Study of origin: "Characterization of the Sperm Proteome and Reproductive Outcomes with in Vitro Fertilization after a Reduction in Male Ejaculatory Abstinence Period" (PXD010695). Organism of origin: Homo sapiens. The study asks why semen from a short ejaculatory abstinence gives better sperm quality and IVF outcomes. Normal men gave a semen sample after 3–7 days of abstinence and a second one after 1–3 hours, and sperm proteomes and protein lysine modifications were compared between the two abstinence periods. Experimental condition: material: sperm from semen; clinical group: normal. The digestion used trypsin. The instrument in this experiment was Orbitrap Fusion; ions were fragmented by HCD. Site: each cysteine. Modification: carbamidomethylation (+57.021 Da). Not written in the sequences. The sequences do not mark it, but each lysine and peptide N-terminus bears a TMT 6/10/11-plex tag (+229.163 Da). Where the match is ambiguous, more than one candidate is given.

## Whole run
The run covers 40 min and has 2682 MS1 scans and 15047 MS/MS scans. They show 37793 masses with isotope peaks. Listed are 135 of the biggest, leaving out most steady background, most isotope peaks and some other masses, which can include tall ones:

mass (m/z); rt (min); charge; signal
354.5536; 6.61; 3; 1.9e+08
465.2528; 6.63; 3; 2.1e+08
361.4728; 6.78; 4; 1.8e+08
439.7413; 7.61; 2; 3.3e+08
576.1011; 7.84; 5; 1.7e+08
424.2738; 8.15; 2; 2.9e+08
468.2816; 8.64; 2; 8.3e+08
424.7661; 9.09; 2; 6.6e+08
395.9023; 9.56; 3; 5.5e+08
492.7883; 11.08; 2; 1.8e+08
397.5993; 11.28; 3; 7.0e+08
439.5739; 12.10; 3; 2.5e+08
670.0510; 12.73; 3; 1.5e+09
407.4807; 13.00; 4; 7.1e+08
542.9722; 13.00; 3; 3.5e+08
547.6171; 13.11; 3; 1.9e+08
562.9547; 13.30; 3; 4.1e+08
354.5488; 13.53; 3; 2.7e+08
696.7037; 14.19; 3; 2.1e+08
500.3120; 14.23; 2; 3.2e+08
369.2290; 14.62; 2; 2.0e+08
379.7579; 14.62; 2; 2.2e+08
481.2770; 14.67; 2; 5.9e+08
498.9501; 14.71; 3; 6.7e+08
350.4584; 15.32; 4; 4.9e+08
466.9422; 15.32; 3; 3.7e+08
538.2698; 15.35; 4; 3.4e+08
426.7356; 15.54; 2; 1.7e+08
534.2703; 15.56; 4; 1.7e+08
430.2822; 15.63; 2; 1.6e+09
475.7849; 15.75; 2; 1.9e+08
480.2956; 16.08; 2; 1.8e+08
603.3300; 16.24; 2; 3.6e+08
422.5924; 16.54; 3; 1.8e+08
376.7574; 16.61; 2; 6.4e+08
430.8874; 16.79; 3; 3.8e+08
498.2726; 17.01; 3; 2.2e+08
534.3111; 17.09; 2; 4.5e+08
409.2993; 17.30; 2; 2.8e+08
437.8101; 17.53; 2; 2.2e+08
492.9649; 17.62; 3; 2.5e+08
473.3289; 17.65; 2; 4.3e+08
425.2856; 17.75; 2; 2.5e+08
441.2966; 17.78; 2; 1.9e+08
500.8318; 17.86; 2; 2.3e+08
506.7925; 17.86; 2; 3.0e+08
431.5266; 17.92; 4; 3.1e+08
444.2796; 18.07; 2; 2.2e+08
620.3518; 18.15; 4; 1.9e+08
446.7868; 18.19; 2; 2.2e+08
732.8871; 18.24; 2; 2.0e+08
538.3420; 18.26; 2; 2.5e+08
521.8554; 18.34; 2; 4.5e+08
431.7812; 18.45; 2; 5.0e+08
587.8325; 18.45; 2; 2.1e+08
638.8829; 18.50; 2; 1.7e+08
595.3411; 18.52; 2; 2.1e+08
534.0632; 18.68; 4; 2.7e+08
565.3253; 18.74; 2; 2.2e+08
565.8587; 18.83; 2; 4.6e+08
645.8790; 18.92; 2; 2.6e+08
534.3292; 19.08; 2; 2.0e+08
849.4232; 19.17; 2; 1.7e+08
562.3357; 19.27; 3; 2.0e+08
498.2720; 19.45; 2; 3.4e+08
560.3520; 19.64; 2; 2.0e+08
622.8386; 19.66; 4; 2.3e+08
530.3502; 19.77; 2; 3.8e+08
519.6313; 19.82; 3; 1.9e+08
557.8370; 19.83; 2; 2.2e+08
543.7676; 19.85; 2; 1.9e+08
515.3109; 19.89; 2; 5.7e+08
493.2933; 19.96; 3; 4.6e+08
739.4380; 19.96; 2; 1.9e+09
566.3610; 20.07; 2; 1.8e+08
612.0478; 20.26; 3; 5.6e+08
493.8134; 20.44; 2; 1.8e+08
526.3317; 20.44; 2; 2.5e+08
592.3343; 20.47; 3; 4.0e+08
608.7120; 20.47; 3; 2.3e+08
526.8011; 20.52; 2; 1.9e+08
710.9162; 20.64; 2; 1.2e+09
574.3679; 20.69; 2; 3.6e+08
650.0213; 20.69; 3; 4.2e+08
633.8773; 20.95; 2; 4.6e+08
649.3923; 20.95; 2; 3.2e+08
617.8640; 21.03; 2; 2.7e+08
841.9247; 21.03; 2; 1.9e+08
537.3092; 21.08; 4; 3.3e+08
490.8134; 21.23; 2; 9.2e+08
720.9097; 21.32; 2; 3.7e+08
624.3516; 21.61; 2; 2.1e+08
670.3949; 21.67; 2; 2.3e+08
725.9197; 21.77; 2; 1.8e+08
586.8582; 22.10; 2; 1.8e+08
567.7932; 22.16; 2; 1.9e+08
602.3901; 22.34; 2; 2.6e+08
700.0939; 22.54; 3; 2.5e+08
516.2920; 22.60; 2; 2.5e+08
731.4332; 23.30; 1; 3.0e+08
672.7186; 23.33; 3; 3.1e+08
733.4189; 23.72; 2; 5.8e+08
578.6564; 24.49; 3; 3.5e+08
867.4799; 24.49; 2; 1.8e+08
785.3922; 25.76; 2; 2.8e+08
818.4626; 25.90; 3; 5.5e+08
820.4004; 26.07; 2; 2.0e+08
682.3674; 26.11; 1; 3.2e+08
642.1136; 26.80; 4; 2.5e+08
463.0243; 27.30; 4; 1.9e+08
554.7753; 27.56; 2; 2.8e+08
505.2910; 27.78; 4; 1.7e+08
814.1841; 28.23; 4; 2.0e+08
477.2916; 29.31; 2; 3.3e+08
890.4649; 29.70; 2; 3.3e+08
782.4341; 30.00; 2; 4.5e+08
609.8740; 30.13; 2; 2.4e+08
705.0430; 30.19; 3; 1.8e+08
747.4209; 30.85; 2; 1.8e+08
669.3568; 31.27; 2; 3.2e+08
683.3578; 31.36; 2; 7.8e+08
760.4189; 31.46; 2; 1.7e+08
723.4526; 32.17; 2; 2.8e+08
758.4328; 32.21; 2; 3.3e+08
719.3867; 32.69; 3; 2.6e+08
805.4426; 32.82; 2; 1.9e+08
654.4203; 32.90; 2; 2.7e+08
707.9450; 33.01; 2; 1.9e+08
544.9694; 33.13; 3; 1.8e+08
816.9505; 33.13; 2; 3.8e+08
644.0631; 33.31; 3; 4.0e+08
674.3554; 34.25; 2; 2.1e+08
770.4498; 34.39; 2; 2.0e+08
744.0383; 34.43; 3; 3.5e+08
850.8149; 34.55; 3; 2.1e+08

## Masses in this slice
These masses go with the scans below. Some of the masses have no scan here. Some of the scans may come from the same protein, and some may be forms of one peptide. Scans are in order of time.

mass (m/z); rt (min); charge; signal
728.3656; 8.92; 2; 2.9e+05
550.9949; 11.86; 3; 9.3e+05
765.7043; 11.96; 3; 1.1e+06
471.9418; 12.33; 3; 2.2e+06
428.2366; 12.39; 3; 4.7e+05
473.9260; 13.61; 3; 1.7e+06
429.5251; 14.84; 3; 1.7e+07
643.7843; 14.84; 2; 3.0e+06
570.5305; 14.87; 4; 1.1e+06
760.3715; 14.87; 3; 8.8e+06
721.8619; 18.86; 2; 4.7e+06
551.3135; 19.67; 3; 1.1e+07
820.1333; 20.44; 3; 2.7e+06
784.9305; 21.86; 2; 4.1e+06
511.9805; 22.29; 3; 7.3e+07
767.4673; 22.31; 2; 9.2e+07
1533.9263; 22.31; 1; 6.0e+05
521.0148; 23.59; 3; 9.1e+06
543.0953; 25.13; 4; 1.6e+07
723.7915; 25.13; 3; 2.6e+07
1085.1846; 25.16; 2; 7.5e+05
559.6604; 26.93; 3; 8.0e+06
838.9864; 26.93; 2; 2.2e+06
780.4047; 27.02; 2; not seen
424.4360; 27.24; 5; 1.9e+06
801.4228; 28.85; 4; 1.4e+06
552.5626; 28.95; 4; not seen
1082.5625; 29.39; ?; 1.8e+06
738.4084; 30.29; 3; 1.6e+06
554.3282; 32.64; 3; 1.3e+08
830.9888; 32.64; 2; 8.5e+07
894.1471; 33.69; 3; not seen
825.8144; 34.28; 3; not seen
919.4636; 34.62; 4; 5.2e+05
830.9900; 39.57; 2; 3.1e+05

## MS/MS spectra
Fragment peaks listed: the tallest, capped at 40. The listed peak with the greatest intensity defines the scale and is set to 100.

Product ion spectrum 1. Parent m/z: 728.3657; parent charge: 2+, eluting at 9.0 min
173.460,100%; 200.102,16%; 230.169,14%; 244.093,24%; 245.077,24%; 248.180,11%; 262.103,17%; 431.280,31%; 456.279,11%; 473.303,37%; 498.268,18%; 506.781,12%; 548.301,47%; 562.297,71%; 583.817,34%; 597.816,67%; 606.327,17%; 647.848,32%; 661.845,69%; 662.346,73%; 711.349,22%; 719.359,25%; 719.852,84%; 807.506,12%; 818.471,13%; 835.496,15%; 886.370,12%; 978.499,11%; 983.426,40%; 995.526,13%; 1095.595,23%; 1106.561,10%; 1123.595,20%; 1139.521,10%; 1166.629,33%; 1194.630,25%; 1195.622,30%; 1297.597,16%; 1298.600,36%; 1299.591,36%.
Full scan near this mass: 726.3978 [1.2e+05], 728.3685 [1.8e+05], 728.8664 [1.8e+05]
Annotation: 200.10 [internal QA], 230.17 [whole tag], 244.09 [y(2)-H2O], 245.08 [y(2)-NH3], 262.10 [y(2)], 456.28 [b(2)-NH3], 473.30 [b(2)], 498.27 [b(7) 2+], 562.30 [b(8) 2+], 597.82 [b(9) 2+], 661.85 [b(10) 2+], 662.35 [b(10) 2+ 13C], 719.36 [p-H2O 2+], 719.85 [p-NH3 2+], 807.51 [a(6)], 818.47 [b(6)-NH3], 835.50 [b(6)], 886.37 [y(8)], 978.50 [b(7)-NH3], 983.43 [y(9)], 995.53 [b(7)], 1095.60 [a(8)], 1106.56 [b(8)-NH3], 1123.60 [b(8)], 1139.52 [y(10)], 1166.63 [a(9)], 1194.63 [b(9)]
Suggested sequence: SRPPPACQAQD (confident)
Source protein: Ceramide synthase (TLCD3B, Q71RH2)

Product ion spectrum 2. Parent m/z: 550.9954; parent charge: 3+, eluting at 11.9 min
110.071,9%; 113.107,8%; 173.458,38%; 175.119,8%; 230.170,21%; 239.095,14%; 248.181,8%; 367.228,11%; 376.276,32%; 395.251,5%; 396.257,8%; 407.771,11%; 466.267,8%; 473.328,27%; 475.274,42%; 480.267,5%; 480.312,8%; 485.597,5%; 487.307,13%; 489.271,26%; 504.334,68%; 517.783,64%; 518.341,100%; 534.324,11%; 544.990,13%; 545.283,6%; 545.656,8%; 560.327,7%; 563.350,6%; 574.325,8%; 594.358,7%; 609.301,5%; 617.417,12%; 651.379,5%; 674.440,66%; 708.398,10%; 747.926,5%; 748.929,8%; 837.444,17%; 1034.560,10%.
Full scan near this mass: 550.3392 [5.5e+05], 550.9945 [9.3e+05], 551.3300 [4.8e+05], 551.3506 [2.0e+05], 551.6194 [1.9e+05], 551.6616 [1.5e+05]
Annotation: -
Suggested sequence: no peptide assigned

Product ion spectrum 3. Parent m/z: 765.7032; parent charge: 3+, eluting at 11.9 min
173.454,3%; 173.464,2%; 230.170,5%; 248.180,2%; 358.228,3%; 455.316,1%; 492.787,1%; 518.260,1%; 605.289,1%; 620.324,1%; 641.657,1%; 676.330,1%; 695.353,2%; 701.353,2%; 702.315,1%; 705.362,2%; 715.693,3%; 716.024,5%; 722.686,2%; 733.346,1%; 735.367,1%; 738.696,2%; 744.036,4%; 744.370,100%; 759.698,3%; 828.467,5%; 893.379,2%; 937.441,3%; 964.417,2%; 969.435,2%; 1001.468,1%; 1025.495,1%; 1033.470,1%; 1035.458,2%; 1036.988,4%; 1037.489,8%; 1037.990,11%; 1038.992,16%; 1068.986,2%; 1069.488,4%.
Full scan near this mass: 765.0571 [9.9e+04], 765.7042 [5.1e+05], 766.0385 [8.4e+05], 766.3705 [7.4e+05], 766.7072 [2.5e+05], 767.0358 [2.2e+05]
Annotation: 230.17 [whole tag], 358.23 [b(1)], 492.79 [y(6) 2+], 518.26 [b(2)], 605.29 [b(3)], 676.33 [b(4)], 733.35 [b(5)], 744.37 [p-CH4SO 3+], 759.70 [p-H2O 3+], 828.47 [y(5)], 893.38 [b(6)], 937.44 [y(15)-CH4SO 2+], 964.42 [b(7)], 969.44 [y(15) 2+], 1035.46 [b(8)]
Suggested sequence: QCSAGCAAM(+15.99)ERPKPEE (fairly confident)
Source protein: Lymphocyte antigen 6K (LY6K, Q17RY6)

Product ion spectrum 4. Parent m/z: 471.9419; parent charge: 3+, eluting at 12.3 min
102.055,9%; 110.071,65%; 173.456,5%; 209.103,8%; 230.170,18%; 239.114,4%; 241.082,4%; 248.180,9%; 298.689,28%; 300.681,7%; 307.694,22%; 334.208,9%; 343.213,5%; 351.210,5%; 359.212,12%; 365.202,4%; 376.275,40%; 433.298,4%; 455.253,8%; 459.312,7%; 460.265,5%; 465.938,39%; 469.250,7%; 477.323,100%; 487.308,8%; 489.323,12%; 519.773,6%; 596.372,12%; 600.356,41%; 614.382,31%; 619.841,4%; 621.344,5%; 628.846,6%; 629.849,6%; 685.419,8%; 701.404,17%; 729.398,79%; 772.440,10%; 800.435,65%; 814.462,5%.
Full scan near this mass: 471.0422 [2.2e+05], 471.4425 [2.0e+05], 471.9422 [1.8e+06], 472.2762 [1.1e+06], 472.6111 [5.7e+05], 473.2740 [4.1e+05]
Annotation: 102.06 [Imm-E], 110.07 [Imm-H], 209.10 [internal AH], 230.17 [whole tag], 239.11 [internal HT], 298.69 [y(3)-H2O 2+], 307.69 [y(3) 2+], 334.21 [y(4)-H2O 2+], 343.21 [y(4) 2+], 359.21 [b(1)], 376.28 [y(1)], 459.31 [y(2)-H2O], 465.94 [p-H2O 3+], 469.25 [b(6) 2+], 477.32 [y(2)], 519.77 [b(7) 2+], 596.37 [y(3)-H2O], 600.36 [b(3)], 614.38 [y(3)], 685.42 [y(4)], 701.40 [a(4)], 729.40 [b(4)], 772.44 [a(5)], 800.44 [b(5)], 814.46 [y(5)]
Suggested sequence: ELQEAHTK (confident)
Source protein: Optineurin (OPTN, Q96CV9)

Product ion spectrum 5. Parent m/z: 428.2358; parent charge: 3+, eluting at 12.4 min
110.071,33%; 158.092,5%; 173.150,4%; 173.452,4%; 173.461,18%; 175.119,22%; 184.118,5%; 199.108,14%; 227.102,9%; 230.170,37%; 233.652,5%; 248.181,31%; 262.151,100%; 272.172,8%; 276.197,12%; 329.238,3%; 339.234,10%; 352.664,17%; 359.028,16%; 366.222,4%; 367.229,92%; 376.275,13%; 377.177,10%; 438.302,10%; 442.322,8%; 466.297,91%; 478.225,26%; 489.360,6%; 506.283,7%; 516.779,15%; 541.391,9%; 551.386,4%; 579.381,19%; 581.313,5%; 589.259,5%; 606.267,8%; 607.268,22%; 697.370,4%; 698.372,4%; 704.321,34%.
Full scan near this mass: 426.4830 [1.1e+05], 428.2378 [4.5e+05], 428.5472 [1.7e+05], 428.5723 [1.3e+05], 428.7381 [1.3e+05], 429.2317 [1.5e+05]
Annotation: 110.07 [Imm-H], 158.09 [y(1)-NH3], 175.12 [y(1)], 184.12 [b(1) 2+], 199.11 [internal PE-CO], 227.10 [internal PE], 230.17 [whole tag], 233.65 [b(2) 2+], 262.15 [y(2)], 339.23 [a(1)], 352.66 [y(6) 2+], 367.23 [b(1)], 377.18 [y(3)], 438.30 [a(2)], 466.30 [b(2)], 478.23 [y(4)], 551.39 [a(3)], 579.38 [b(3)], 589.26 [y(5)-H2O], 607.27 [y(5)], 704.32 [y(6)]
Suggested sequence: HVIPETN(+0.98)SR (confident)
Source protein: Membrane metallo-endopeptidase-like 1 (MMEL1, Q495T6)

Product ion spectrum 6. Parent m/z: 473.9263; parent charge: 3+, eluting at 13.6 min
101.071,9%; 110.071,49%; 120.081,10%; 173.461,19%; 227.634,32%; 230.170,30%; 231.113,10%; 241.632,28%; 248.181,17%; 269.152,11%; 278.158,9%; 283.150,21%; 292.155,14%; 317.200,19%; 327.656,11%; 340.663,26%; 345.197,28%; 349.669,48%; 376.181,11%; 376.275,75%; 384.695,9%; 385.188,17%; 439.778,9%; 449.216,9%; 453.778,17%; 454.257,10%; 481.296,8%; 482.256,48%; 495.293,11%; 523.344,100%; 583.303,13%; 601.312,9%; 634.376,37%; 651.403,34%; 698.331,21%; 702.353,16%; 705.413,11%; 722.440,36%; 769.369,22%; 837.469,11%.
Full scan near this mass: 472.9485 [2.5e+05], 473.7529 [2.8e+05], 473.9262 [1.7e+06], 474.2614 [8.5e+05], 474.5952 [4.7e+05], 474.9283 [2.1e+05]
Annotation: 101.07 [Imm-Q], 110.07 [Imm-H], 120.08 [Imm-F], 230.17 [whole tag], 241.63 [b(2) 2+], 283.15 [b(3)-H2O 2+], 292.16 [b(3) 2+], 317.20 [a(1)], 340.66 [b(4)-H2O 2+], 345.20 [b(1)], 349.67 [b(4) 2+], 376.18 [b(5)-H2O 2+], 376.28 [y(1)], 385.19 [b(5) 2+], 449.22 [b(6) 2+], 454.26 [a(2)], 482.26 [b(2)], 523.34 [y(2)], 583.30 [b(3)], 634.38 [y(3)-NH3], 651.40 [y(3)], 698.33 [b(4)], 705.41 [y(4)-NH3], 722.44 [y(4)], 769.37 [b(5)], 837.47 [y(5)]
Suggested sequence: DHTN(+0.98)AQFK (confident)
Source protein: NADH dehydrogenase [ubiquinone] iron-sulfur protein 3, mitochondrial (NDUFS3, O75489)

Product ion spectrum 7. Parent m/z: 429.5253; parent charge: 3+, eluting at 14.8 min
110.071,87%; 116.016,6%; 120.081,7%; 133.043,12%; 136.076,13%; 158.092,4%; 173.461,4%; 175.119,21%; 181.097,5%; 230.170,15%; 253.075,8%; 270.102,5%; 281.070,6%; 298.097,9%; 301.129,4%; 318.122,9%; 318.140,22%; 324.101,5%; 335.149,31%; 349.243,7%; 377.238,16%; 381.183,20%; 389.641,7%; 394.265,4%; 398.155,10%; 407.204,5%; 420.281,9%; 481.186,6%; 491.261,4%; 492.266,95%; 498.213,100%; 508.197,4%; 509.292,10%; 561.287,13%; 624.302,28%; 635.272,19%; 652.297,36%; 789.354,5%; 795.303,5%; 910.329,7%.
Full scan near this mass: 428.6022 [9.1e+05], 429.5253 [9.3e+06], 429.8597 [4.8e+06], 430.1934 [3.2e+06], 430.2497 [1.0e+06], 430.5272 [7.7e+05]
Annotation: 110.07 [Imm-H], 120.08 [Imm-F], 133.04 [Imm-C(cam)], 136.08 [Imm-Y], 158.09 [y(1)-NH3], 175.12 [y(1)], 230.17 [whole tag], 270.10 [internal CH-CO], 298.10 [internal CH], 301.13 [internal HY], 318.12 [y(2)-NH3], 318.14 [y(4) 2+], 324.10 [internal YC], 335.15 [y(2)], 349.24 [a(1)], 377.24 [b(1)], 389.64 [y(5)-NH3 2+], 398.16 [y(5) 2+], 481.19 [y(3)-NH3], 492.27 [b(2)], 498.21 [y(3)], 624.30 [a(3)], 635.27 [y(4)], 652.30 [b(3)], 789.35 [b(4)], 795.30 [y(5)], 910.33 [y(6)]
Suggested sequence: FDCHYCR (confident)
Source protein: Four and a half LIM domains protein 1 (FHL1, Q13642)

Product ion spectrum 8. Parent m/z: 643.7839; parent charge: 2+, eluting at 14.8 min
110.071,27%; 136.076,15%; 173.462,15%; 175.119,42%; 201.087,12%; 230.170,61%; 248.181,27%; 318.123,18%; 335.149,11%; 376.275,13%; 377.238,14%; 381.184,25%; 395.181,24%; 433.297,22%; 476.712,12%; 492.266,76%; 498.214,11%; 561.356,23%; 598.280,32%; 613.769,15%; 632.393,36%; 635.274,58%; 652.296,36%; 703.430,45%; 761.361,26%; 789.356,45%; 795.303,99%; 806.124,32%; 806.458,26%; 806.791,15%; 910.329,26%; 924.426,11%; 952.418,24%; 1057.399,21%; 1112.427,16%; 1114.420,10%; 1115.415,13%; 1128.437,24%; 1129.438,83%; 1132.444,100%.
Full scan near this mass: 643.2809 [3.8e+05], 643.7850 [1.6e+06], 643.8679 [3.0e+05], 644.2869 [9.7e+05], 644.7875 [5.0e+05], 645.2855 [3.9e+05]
Same neutral mass as scan 7, at another charge and at about the same time. Recurring here: that scan's b(3), b(4), y(1), y(2), y(3), y(4), y(5) and y(6).
Annotation: 110.07 [Imm-H], 136.08 [Imm-Y], 175.12 [y(1)], 230.17 [whole tag], 318.12 [y(2)-NH3], 335.15 [y(2)], 377.24 [b(1)], 395.18 [b(4) 2+], 476.71 [b(5) 2+], 492.27 [b(2)], 498.21 [y(3)], 635.27 [y(4)], 652.30 [b(3)], 761.36 [a(4)], 789.36 [b(4)], 795.30 [y(5)], 910.33 [y(6)], 924.43 [a(5)], 952.42 [b(5)]
Suggested sequence: FDCHYCR (confident)
Source protein: Four and a half LIM domains protein 1 (FHL1, Q13642)

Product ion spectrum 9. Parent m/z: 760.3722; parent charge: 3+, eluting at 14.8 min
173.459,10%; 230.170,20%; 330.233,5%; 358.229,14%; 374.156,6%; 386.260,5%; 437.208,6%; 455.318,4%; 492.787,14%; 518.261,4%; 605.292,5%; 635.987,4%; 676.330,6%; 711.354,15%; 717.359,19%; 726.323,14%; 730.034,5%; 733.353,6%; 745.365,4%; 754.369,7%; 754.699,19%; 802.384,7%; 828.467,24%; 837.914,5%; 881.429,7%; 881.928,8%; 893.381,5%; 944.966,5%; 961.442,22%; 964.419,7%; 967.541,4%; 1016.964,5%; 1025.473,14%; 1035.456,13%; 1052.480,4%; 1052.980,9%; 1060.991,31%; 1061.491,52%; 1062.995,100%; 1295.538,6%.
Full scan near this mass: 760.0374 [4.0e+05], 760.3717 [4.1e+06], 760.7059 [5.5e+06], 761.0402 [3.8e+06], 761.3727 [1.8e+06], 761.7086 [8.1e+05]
Against scan 3, the neutral mass is about 15.99 Da lighter. The peaks in common include scan 3's b(3), b(4), b(5), b(6), b(7), b(8), y(5) and y(6) 2+. Moved by the same mass, divided by the ion's charge: that scan's y(15) 2+ to 961.44.
Annotation: 230.17 [whole tag], 330.23 [a(1)], 358.23 [b(1)], 374.16 [y(3)], 492.79 [y(6) 2+], 518.26 [b(2)], 605.29 [b(3)], 676.33 [b(4)], 726.32 [b(11) 2+], 733.35 [b(5)], 754.37 [p-H2O 3+], 754.70 [p-NH3 3+], 828.47 [y(5)], 837.91 [y(13) 2+], 881.43 [y(14) 2+], 881.93 [y(14) 2+ 13C], 893.38 [b(6)], 944.97 [b(13)-NH3 2+], 961.44 [y(15) 2+], 964.42 [b(7)], 967.54 [y(6)-NH3], 1035.46 [b(8)], 1295.54 [b(10)]
Suggested sequence: QCSAGCAAMERPKPEE (confident)
Source protein: Lymphocyte antigen 6K (LY6K, Q17RY6)

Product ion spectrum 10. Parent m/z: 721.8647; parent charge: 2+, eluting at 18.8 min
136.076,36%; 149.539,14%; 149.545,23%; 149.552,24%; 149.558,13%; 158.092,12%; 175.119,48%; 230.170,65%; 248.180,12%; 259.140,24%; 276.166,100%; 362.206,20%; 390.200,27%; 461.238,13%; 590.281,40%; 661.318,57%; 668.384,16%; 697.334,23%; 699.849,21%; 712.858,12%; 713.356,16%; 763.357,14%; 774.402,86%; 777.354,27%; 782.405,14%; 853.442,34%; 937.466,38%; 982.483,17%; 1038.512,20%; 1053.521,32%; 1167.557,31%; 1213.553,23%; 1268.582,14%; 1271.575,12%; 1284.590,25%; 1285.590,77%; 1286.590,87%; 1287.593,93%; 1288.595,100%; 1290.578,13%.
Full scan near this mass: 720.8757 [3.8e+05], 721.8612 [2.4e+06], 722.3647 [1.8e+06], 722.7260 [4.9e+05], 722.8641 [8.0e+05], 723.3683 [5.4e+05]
Annotation: 136.08 [Imm-Y], 158.09 [y(1)-NH3], 175.12 [y(1)], 230.17 [whole tag], 259.14 [y(2)-NH3], 276.17 [y(2)], 362.21 [a(1)], 390.20 [b(1)], 461.24 [b(2)], 590.28 [b(3)], 661.32 [b(4)], 712.86 [p-H2O 2+], 713.36 [p-H2O 2+ 13C], 774.40 [b(5)], 782.41 [y(6)], 853.44 [y(7)], 937.47 [b(6)], 982.48 [y(8)], 1038.51 [b(7)], 1053.52 [y(9)], 1167.56 [b(8)]
Suggested sequence: CAEALYTETR (confident)
Source protein: RIB43A-like with coiled-coils protein 2 (RIBC2, Q9H4K1)

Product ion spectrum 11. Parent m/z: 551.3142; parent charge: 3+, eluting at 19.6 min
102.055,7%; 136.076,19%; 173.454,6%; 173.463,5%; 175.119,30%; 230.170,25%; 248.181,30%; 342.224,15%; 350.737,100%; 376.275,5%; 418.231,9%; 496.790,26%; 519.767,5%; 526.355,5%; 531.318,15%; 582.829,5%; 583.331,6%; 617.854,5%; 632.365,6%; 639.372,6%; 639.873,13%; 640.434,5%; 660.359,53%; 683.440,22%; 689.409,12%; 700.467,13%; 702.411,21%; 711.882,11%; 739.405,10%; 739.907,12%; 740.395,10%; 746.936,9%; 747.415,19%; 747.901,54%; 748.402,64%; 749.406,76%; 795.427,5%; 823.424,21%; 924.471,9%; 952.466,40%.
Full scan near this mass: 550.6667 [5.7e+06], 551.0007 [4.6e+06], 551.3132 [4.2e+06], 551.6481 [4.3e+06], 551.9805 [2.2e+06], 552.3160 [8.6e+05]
Annotation: 102.06 [Imm-E], 136.08 [Imm-Y], 175.12 [y(1)], 230.17 [whole tag], 342.22 [y(4)-NH3 2+], 350.74 [y(4) 2+], 418.23 [b(2)], 496.79 [y(6) 2+], 526.36 [internal PAK], 531.32 [b(3)], 617.85 [y(8) 2+], 632.37 [a(4)], 660.36 [b(4)], 683.44 [y(4)-NH3], 700.47 [y(4)], 739.41 [b(9) 2+], 739.91 [b(9) 2+ 13C], 795.43 [a(5)], 823.42 [b(5)], 924.47 [a(6)], 952.47 [b(6)]
Suggested sequence: GMLEYEPAKR (confident)
Source protein: Serine/threonine-protein kinase STK11 (STK11, Q15831)

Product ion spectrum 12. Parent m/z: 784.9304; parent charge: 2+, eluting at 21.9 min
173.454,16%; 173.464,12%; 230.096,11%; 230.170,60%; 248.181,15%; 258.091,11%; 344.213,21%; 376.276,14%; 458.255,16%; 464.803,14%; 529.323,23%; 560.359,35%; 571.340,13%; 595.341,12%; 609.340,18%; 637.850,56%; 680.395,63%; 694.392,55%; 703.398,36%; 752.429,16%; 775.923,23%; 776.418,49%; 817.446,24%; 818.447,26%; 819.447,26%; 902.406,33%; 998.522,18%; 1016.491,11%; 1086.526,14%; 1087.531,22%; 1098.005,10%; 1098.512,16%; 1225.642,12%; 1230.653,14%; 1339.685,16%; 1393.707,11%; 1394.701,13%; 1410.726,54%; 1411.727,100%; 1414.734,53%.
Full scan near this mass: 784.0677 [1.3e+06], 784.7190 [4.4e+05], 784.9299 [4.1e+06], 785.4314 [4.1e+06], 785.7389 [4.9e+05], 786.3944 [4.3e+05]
Annotation: 230.17 [whole tag], 344.21 [b(1)], 458.26 [b(2)], 464.80 [b(4) 2+], 529.32 [b(5) 2+], 571.34 [b(3)], 609.34 [b(6) 2+], 637.85 [b(7) 2+], 694.39 [b(8) 2+], 775.92 [p-H2O 2+], 776.42 [p-NH3 2+], 998.52 [y(6)], 1225.64 [y(8)]
Suggested sequence: NNLKECGLY (confident)
Source protein: Guanine nucleotide-binding protein G(i) subunit alpha-3 (GNAI3, P08754)

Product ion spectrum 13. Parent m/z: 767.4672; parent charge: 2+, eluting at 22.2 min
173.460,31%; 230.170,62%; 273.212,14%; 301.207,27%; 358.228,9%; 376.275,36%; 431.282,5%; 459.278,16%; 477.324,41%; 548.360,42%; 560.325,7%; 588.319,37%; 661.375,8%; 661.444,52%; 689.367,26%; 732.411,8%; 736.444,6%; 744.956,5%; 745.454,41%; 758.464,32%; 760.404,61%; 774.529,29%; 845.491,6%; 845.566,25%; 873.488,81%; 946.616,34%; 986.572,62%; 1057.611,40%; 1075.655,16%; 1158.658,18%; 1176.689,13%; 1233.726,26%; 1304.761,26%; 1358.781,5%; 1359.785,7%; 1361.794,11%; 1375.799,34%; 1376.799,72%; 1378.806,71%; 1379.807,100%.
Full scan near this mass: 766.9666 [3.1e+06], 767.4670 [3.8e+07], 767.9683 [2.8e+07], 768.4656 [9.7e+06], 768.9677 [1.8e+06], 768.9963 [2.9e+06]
Annotation: 230.17 [whole tag], 273.21 [a(1)], 301.21 [b(1)], 358.23 [b(2)], 376.28 [y(1)], 431.28 [a(3)], 459.28 [b(3)], 477.32 [y(2)], 548.36 [y(3)], 560.33 [a(4)], 588.32 [b(4)], 661.38 [a(5)], 661.44 [y(4)], 689.37 [b(5)], 732.41 [a(6)], 758.46 [p-H2O 2+], 760.40 [b(6)], 774.53 [y(5)], 845.49 [a(7)], 845.57 [y(6)], 873.49 [b(7)], 946.62 [y(7)], 986.57 [b(8)], 1057.61 [b(9)], 1075.66 [y(8)], 1158.66 [b(10)], 1233.73 [y(10)]
Suggested sequence: AGTETAILATK (confident)
Source protein: Testis-expressed protein 101 (TEX101, Q9BY14)

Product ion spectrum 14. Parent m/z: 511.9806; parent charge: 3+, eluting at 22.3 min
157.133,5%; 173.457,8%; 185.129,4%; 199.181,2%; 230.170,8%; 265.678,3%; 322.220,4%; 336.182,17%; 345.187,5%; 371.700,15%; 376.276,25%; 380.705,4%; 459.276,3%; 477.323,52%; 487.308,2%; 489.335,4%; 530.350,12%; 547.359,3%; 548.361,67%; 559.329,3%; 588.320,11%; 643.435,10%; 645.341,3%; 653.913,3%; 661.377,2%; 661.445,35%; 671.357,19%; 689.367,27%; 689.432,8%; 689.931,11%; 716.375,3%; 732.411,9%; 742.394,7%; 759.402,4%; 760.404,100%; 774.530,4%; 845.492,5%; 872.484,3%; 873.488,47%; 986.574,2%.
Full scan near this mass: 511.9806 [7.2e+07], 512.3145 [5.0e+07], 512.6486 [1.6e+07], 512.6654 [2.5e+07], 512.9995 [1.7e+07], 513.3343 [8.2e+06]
Same neutral mass as scan 13, at another charge and at about the same time. The peaks in common include scan 13's b(6), b(7), b(8), y(1), y(2), y(3), y(4) and y(5).
Annotation: 157.13 [internal AI-CO], 185.13 [internal AI], 230.17 [whole tag], 265.68 [y(3)-H2O 2+], 322.22 [y(4)-H2O 2+], 376.28 [y(1)], 459.28 [b(3)], 477.32 [y(2)], 530.35 [y(3)-H2O], 548.36 [y(3)], 588.32 [b(4)], 643.44 [y(4)-H2O], 661.38 [a(5)], 661.45 [y(4)], 671.36 [b(5)-H2O], 689.37 [b(5)], 732.41 [a(6)], 742.39 [b(6)-H2O], 760.40 [b(6)], 774.53 [y(5)], 845.49 [a(7)], 873.49 [b(7)], 986.57 [b(8)]
Suggested sequence: AGTETAILATK (confident)
Source protein: Testis-expressed protein 101 (TEX101, Q9BY14)

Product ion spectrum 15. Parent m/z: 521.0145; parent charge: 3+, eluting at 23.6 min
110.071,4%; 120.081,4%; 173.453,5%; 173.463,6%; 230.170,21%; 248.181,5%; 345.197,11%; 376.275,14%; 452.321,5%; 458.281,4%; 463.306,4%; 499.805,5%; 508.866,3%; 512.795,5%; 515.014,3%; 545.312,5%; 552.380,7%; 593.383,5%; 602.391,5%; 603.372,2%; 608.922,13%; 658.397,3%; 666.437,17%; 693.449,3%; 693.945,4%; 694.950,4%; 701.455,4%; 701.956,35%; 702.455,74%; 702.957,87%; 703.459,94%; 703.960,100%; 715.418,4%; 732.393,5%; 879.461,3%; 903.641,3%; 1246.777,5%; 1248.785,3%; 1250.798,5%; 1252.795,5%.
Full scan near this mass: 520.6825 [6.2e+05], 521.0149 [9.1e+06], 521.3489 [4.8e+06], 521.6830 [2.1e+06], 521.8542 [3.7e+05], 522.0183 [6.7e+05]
Annotation: 230.17 [whole tag], 345.20 [b(1)], 376.28 [y(1)], 452.32 [y(4) 2+], 458.28 [b(2)], 508.87 [y(5) 2+], 515.01 [p-H2O 3+], 545.31 [b(3)], 552.38 [y(6) 2+], 593.38 [b(7) 2+], 608.92 [y(7) 2+], 658.40 [b(4)], 715.42 [b(5)], 903.64 [y(4)]
Suggested sequence: DLSLGLKK (fairly confident)
Source protein: Coiled-coil domain-containing protein 116 (CCDC116, Q8IYX3)

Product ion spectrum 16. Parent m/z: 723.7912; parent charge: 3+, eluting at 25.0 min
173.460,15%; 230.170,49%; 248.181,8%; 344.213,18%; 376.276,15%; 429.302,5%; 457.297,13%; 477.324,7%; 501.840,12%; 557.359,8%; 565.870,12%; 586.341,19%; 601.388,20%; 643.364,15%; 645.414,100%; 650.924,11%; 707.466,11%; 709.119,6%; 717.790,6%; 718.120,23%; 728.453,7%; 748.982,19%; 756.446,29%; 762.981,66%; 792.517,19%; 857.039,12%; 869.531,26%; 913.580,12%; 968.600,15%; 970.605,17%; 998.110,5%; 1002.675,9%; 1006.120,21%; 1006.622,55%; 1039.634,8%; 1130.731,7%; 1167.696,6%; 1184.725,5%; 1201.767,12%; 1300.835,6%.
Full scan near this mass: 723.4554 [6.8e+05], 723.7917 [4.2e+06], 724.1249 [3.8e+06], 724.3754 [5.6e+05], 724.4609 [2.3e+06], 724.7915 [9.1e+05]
Annotation: 230.17 [whole tag], 344.21 [b(1)], 376.28 [y(1)], 429.30 [a(2)], 457.30 [b(2)], 477.32 [y(2)], 501.84 [y(5) 2+], 557.36 [y(6)-NH3 2+], 565.87 [y(6) 2+], 586.34 [b(3)], 601.39 [y(7) 2+], 643.36 [b(4)], 645.41 [y(4)], 650.92 [y(8) 2+], 707.47 [y(9) 2+], 717.79 [p-H2O 3+], 718.12 [p-NH3 3+], 728.45 [a(5)], 756.45 [b(5)], 762.98 [b(10) 2+], 792.52 [y(11) 2+], 857.04 [y(12) 2+], 869.53 [b(6)], 913.58 [y(13) 2+], 968.60 [b(7)], 1002.68 [y(5)], 1039.63 [b(8)], 1130.73 [y(6)], 1167.70 [b(9)], 1201.77 [y(7)], 1300.84 [y(8)]
Suggested sequence: NLEGIIVAQKPATK (confident)
Source protein: Transmembrane and coiled-coil domain-containing protein 2 (TMCO2, Q7Z6W1)

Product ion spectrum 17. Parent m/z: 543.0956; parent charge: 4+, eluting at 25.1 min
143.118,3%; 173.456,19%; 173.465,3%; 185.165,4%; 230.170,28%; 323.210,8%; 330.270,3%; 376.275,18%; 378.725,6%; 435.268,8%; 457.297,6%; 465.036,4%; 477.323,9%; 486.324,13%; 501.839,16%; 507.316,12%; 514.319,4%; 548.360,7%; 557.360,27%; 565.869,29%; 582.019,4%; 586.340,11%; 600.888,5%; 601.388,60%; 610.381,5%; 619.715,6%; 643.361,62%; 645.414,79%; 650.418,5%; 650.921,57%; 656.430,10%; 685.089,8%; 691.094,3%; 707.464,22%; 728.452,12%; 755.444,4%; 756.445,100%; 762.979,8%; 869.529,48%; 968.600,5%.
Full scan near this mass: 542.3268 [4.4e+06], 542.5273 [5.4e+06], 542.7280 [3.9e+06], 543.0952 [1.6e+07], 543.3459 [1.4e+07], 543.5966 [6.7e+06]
Same neutral mass as scan 16, at another charge and at about the same time. Recurring here: scan 16's y(1), y(2), y(4), y(5) 2+, y(6) 2+, y(7) 2+, y(8) 2+ and y(9) 2+.
Annotation: 230.17 [whole tag], 323.21 [y(4) 2+], 376.28 [y(1)], 457.30 [b(2)], 477.32 [y(2)], 486.32 [internal QK], 501.84 [y(5) 2+], 548.36 [y(3)], 557.36 [y(6)-NH3 2+], 565.87 [y(6) 2+], 586.34 [b(3)], 601.39 [y(7) 2+], 643.36 [b(4)], 645.41 [y(4)], 650.92 [y(8) 2+], 656.43 [internal VAQK], 707.46 [y(9) 2+], 728.45 [a(5)], 756.45 [b(5)], 762.98 [b(10) 2+], 869.53 [b(6)], 968.60 [b(7)]
Suggested sequence: NLEGIIVAQKPATK (confident)
Source protein: Transmembrane and coiled-coil domain-containing protein 2 (TMCO2, Q7Z6W1)

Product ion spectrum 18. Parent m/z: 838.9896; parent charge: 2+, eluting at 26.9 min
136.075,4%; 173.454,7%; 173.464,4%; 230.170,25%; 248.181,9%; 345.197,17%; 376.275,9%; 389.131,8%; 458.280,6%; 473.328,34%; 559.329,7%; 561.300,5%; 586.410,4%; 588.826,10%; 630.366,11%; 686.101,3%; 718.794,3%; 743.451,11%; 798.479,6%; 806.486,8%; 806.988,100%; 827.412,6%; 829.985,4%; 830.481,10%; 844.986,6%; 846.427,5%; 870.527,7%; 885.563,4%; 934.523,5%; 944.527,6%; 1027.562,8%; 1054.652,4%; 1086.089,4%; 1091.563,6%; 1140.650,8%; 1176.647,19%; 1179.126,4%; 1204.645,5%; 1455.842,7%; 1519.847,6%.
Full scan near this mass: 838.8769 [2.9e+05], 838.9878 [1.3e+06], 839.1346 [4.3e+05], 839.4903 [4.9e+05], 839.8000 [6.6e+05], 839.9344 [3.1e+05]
Annotation: 230.17 [whole tag], 345.20 [b(1)], 376.28 [y(1)], 458.28 [b(2)], 473.33 [y(2)], 559.33 [b(3)], 586.41 [y(3)], 630.37 [b(4)], 743.45 [b(5)], 806.99 [p-CH4SO 2+], 829.99 [p-H2O 2+], 830.48 [b(6)], 870.53 [y(6)-CH4SO], 934.52 [y(6)], 944.53 [b(7)], 1027.56 [b(8)-CH4SO], 1054.65 [y(8)-CH4SO], 1091.56 [b(8)], 1140.65 [b(9)-CH4SO], 1176.65 [a(9)], 1204.65 [b(9)]
Suggested sequence: DLTALSNM(+15.99)LPK (confident)
Source protein: Aminopeptidase N (ANPEP, P15144)

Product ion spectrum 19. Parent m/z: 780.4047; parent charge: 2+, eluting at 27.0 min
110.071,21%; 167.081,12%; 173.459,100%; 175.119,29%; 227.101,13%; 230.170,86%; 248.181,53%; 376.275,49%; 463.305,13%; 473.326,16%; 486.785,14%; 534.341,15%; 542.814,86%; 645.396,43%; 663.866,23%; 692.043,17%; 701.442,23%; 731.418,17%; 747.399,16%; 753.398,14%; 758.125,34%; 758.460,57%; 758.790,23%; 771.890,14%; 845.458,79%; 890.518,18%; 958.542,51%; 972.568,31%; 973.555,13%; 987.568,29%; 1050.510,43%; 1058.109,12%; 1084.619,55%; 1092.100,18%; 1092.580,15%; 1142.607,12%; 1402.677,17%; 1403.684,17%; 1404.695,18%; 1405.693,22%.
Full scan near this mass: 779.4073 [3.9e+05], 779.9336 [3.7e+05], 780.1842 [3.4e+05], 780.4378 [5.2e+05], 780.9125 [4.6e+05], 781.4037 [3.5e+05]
Annotation: -
Suggested sequence: unassigned

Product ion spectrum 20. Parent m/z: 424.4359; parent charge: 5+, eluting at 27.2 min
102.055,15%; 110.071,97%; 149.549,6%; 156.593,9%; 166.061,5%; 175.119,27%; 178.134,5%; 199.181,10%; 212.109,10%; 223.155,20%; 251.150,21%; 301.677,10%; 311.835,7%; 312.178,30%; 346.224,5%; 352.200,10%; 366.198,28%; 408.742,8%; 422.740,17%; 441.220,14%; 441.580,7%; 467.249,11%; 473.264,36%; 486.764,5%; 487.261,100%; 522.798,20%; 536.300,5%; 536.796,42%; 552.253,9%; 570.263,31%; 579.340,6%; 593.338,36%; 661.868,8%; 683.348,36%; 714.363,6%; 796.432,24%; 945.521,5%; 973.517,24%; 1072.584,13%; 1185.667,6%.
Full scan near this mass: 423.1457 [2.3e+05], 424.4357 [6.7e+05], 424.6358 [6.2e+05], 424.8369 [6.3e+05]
Annotation: 102.06 [Imm-E], 110.07 [Imm-H], 156.59 [y(2) 2+], 175.12 [y(1)], 212.11 [y(3)-H2O 2+], 223.16 [internal IH-CO], 251.15 [internal IH], 301.68 [b(3) 2+], 311.84 [y(7) 3+], 312.18 [y(2)], 366.20 [b(4) 2+], 422.74 [b(5) 2+], 441.22 [y(3)], 441.58 [b(9) 3+], 467.25 [y(7) 2+], 487.26 [b(6) 2+], 536.80 [b(7) 2+], 552.25 [y(4)-H2O], 570.26 [y(4)], 593.34 [b(8) 2+], 661.87 [b(9) 2+], 683.35 [y(5)], 714.36 [b(4)-NH3], 796.43 [y(6)], 945.52 [a(6)], 973.52 [b(6)], 1072.58 [b(7)], 1185.67 [b(8)]
Suggested sequence: TRDELEVIHLIEEHR (confident)
Source protein: RNA-binding protein RO60 (RO60, P10155)

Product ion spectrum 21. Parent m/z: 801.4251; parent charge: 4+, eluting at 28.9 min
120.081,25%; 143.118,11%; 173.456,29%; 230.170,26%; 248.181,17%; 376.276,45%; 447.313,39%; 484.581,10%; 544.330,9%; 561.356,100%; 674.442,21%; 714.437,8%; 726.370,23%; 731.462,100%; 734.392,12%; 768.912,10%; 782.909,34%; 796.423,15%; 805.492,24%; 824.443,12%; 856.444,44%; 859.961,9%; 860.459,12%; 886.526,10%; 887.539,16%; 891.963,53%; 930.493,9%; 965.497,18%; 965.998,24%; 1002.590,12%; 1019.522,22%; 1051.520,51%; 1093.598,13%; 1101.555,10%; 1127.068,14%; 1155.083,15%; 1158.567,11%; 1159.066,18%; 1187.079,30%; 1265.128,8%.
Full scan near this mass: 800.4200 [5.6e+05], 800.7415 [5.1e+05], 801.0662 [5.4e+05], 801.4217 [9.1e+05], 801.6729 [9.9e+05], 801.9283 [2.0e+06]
Annotation: 120.08 [Imm-F], 230.17 [whole tag], 376.28 [y(1)], 447.31 [y(2)], 484.58 [b(11) 3+], 544.33 [y(3)-NH3], 561.36 [y(3)], 674.44 [y(4)], 714.44 [y(5)-NH3], 726.37 [b(11) 2+], 731.46 [y(5)], 782.91 [b(12) 2+], 856.44 [b(13) 2+], 891.96 [b(14) 2+], 965.50 [b(15) 2+], 966.00 [b(15) 2+ 13C], 1051.52 [b(17) 2+], 1093.60 [b(8)], 1158.57 [b(19) 2+], 1159.07 [b(19) 2+ 13C], 1187.08 [b(20) 2+], 1265.13 [b(22) 2+]
Suggested sequence: HLVGGERDPM(+15.99)NLFAFGDVDGVGINAK (confident)
Source protein: NHL repeat-containing protein 2 (NHLRC2, Q8NBF2)

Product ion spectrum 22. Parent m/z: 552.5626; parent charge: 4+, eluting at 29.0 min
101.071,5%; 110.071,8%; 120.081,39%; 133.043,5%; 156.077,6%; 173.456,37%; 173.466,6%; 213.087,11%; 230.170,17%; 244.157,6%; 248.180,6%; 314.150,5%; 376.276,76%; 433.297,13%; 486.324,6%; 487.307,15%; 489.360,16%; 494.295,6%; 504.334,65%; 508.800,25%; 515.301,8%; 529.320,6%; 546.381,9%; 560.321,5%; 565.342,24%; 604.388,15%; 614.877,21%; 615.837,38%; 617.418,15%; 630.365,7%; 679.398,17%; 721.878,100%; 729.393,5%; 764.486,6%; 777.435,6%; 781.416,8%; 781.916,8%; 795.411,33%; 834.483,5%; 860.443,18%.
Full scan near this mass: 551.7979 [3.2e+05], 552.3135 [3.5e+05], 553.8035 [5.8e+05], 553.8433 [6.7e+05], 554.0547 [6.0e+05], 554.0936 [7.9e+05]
Annotation: 101.07 [Imm-Q], 120.08 [Imm-F], 213.09 [internal DP], 230.17 [whole tag], 244.16 [y(2)-NH3 2+], 376.28 [y(1)], 486.32 [y(2)-H2O], 487.31 [y(2)-NH3], 494.30 [b(6) 2+], 504.33 [y(2)], 615.84 [b(8) 2+], 617.42 [y(3)], 721.88 [b(10) 2+], 764.49 [y(4)], 795.41 [b(11) 2+]
Suggested sequence: YLRDPLDQPDFLQK at M+1 (confident)
Source protein: Stabilizer of axonemal microtubules 4 (SAXO4, Q7Z5V6)

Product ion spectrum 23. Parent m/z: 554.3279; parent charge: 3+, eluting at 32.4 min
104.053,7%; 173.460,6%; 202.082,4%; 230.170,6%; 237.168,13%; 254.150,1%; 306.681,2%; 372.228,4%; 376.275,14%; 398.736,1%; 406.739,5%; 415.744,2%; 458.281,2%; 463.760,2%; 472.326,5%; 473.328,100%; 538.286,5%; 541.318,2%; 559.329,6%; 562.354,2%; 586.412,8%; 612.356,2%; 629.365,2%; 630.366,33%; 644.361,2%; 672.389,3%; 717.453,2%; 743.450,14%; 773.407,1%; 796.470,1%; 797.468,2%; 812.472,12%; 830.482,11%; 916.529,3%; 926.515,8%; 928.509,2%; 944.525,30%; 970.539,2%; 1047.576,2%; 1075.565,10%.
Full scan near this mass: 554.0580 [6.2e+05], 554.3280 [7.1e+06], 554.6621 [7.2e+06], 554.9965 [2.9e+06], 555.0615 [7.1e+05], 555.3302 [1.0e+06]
Relative to scan 18, this peptide measures about 16.00 Da lighter. Recurring here: that scan's b(3), b(4), b(5), b(6), b(7), y(1), y(2) and y(3). Moved by the same mass: that scan's b(8) to 1075.57.
Annotation: 104.05 [Imm-M], 202.08 [internal SN], 230.17 [whole tag], 237.17 [y(2) 2+], 376.28 [y(1)], 458.28 [b(2)], 473.33 [y(2)], 541.32 [b(3)-H2O], 559.33 [b(3)], 586.41 [y(3)], 612.36 [b(4)-H2O], 630.37 [b(4)], 717.45 [y(4)], 743.45 [b(5)], 812.47 [b(6)-H2O], 830.48 [b(6)], 916.53 [a(7)], 926.52 [b(7)-H2O], 944.53 [b(7)], 1047.58 [a(8)], 1075.57 [b(8)]
Suggested sequence: DLTALSNMLPK (confident)
Source protein: Aminopeptidase N (ANPEP, P15144)

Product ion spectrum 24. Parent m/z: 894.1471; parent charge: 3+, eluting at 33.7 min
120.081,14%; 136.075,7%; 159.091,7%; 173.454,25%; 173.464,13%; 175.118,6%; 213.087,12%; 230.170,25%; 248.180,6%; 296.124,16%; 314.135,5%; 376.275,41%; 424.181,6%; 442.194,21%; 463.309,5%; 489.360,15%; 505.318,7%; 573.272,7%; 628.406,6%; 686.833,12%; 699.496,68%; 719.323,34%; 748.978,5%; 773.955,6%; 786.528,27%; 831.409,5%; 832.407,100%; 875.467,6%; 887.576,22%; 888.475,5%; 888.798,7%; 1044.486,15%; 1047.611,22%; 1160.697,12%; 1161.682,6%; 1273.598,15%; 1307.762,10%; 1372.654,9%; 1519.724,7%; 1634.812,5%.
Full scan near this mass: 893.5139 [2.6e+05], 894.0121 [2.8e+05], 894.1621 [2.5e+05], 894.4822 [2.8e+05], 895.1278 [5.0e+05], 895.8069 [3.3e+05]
Annotation: 120.08 [Imm-F], 213.09 [internal PD], 230.17 [whole tag], 296.12 [internal PDT-H2O], 314.14 [internal PDT], 376.28 [y(1)], 442.19 [internal PDTQ], 489.36 [y(2)], 699.50 [y(4)], 719.32 [b(4)], 786.53 [y(5)], 832.41 [b(5)], 887.58 [y(6)], 1044.49 [b(7)], 1047.61 [y(7)], 1160.70 [y(8)], 1273.60 [b(9)], 1307.76 [y(9)], 1372.65 [b(10)], 1519.72 [b(11)]
Suggested sequence: EMNDLPDTQVFICTSPLLK at M+1 (confident)
Source protein: 5'(3')-deoxyribonucleotidase, cytosolic type (NT5C, Q8TCD5)

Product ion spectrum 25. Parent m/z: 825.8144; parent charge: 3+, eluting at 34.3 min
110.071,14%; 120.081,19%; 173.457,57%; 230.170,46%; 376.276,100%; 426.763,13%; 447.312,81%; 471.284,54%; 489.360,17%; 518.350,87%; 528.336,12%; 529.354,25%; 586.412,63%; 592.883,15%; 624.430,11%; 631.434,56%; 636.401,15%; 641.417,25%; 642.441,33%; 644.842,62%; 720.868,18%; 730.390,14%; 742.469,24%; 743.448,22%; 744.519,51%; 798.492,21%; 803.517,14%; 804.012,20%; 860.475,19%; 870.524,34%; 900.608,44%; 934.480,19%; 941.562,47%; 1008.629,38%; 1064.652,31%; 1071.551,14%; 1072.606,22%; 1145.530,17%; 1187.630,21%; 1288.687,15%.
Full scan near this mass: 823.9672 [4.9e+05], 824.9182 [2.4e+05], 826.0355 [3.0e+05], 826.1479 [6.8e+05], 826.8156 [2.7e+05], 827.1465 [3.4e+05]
Annotation: 230.17 [whole tag], 376.28 [y(1)], 447.31 [y(2)], 518.35 [y(3)], 528.34 [b(3)], 631.43 [y(4)], 641.42 [b(4)], 742.47 [b(5)], 744.52 [y(5)], 870.52 [b(6)], 900.61 [y(7)], 941.56 [b(7)], 1072.61 [b(8)], 1187.63 [b(9)], 1288.69 [b(10)]
Suggested sequence: AVQLTQAMDTSTVGVLLAAK (confident)
Source protein: Protein transport protein Sec31A (SEC31A, O94979)

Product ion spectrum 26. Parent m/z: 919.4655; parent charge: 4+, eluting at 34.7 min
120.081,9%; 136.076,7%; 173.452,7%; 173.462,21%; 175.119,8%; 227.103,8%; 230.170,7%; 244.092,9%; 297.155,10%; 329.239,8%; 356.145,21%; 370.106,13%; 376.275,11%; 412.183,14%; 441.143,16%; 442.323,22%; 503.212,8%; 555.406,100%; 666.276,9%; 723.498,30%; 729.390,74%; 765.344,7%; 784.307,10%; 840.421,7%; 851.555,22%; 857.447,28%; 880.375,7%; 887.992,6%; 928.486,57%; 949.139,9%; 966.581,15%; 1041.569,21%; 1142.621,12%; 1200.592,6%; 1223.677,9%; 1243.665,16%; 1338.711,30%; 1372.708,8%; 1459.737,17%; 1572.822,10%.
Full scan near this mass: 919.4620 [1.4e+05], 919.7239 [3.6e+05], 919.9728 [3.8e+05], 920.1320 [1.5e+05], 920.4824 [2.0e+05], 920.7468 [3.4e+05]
Annotation: 120.08 [Imm-F], 136.08 [Imm-Y], 175.12 [y(1)], 227.10 [internal PE], 230.17 [whole tag], 244.09 [internal QD], 297.16 [internal PAQ], 329.24 [b(1)], 356.15 [internal PEE], 412.18 [internal PAQD], 442.32 [b(2)], 503.21 [internal PEEF], 555.41 [b(3)], 666.28 [internal PEEFY], 723.50 [b(5)], 729.39 [y(6)], 765.34 [internal PEEFYV], 840.42 [y(7)-NH3], 851.56 [b(6)], 857.45 [y(7)], 928.49 [y(8)], 966.58 [b(7)], 1041.57 [y(9)], 1142.62 [y(10)], 1223.68 [b(9)], 1243.67 [y(11)], 1338.71 [b(10)], 1372.71 [y(12)], 1459.74 [y(13)], 1572.82 [y(14)]
Suggested sequence: VLLPAQDQEDPEEFYVLSETTLAQPQSLER (fairly confident)
Source protein: UBX domain-containing protein 6 (UBXN6, Q9BZV1)

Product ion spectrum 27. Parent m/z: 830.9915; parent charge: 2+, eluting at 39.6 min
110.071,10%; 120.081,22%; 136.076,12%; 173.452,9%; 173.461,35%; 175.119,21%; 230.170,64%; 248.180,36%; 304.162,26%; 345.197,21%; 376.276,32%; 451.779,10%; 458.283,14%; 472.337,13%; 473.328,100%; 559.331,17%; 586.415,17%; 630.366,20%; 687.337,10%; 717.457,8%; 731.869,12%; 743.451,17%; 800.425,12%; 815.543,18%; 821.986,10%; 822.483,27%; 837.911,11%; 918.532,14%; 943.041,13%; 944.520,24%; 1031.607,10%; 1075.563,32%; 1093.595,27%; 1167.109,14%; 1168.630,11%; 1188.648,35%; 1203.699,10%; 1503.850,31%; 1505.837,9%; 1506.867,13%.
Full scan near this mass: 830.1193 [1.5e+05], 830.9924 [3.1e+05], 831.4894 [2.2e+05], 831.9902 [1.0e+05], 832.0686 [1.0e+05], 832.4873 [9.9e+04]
Same neutral mass as scan 23, at another charge, but 7 min later. Recurring here: that scan's b(4), b(5), b(7), b(8), y(1), y(2), y(3) and y(4).
Annotation: 230.17 [whole tag], 345.20 [b(1)], 376.28 [y(1)], 458.28 [b(2)], 473.33 [y(2)], 559.33 [b(3)], 586.42 [y(3)], 630.37 [b(4)], 717.46 [y(4)], 743.45 [b(5)], 821.99 [p-H2O 2+], 822.48 [p-NH3 2+], 918.53 [y(6)], 944.52 [b(7)], 1031.61 [y(7)], 1075.56 [b(8)], 1188.65 [b(9)], 1203.70 [y(9)]
Suggested sequence: DLTALSNMLPK (confident)
Source protein: Aminopeptidase N (ANPEP, P15144)

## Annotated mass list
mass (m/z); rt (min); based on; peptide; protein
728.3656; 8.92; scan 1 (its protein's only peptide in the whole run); SRPPPACQAQD; TLCD3B (rests on one peptide)
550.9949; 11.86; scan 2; unknown; -
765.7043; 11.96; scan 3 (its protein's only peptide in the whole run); QCSAGCAAM(+15.99)ERPKPEE; LY6K (rests on one peptide)
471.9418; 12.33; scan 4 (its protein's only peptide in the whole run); ELQEAHTK; OPTN (rests on one peptide)
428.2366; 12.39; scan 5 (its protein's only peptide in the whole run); HVIPETN(+0.98)SR; MMEL1 (rests on one peptide)
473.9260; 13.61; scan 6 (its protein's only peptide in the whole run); DHTN(+0.98)AQFK; NDUFS3 (rests on one peptide)
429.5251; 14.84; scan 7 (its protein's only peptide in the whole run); FDCHYCR; FHL1 (rests on one peptide)
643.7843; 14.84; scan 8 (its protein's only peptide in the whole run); FDCHYCR; FHL1 (rests on one peptide)
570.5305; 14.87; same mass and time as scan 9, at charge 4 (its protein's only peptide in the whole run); QCSAGCAAMERPKPEE; LY6K (rests on one peptide)
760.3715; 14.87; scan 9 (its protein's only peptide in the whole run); QCSAGCAAMERPKPEE; LY6K (rests on one peptide)
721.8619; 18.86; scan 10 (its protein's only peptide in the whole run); CAEALYTETR; RIBC2 (rests on one peptide)
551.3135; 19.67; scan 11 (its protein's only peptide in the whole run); GMLEYEPAKR; STK11 (rests on one peptide)
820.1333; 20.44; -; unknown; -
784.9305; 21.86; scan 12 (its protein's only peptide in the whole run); NNLKECGLY; GNAI3 (rests on one peptide)
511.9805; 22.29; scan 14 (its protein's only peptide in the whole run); AGTETAILATK; TEX101 (rests on one peptide)
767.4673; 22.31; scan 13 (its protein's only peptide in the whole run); AGTETAILATK; TEX101 (rests on one peptide)
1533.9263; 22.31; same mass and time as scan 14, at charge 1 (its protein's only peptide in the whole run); AGTETAILATK; TEX101 (rests on one peptide)
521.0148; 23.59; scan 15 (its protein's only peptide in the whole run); DLSLGLKK; CCDC116 (rests on one peptide)
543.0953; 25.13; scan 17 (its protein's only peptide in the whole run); NLEGIIVAQKPATK; TMCO2 (rests on one peptide)
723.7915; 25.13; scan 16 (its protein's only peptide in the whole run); NLEGIIVAQKPATK; TMCO2 (rests on one peptide)
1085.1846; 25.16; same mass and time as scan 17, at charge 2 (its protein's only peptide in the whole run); NLEGIIVAQKPATK; TMCO2 (rests on one peptide)
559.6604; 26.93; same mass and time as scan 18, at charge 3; DLTALSNM(+15.99)LPK; ANPEP
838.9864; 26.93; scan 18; DLTALSNM(+15.99)LPK; ANPEP
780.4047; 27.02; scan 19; unknown; -
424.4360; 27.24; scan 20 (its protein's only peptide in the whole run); TRDELEVIHLIEEHR; RO60 (rests on one peptide)
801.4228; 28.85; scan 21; HLVGGERDPM(+15.99)NLFAFGDVDGVGINAK; NHLRC2
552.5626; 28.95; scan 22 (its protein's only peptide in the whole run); YLRDPLDQPDFLQK at M+1; SAXO4 (rests on one peptide)
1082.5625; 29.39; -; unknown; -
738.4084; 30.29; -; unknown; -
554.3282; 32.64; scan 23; DLTALSNMLPK; ANPEP
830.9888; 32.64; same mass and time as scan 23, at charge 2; DLTALSNMLPK; ANPEP
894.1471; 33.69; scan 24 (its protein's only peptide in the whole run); EMNDLPDTQVFICTSPLLK at M+1; NT5C (rests on one peptide)
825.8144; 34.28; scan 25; AVQLTQAMDTSTVGVLLAAK; SEC31A
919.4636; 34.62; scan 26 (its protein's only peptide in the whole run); VLLPAQDQEDPEEFYVLSETTLAQPQSLER; UBXN6 (rests on one peptide)
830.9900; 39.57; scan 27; DLTALSNMLPK; ANPEP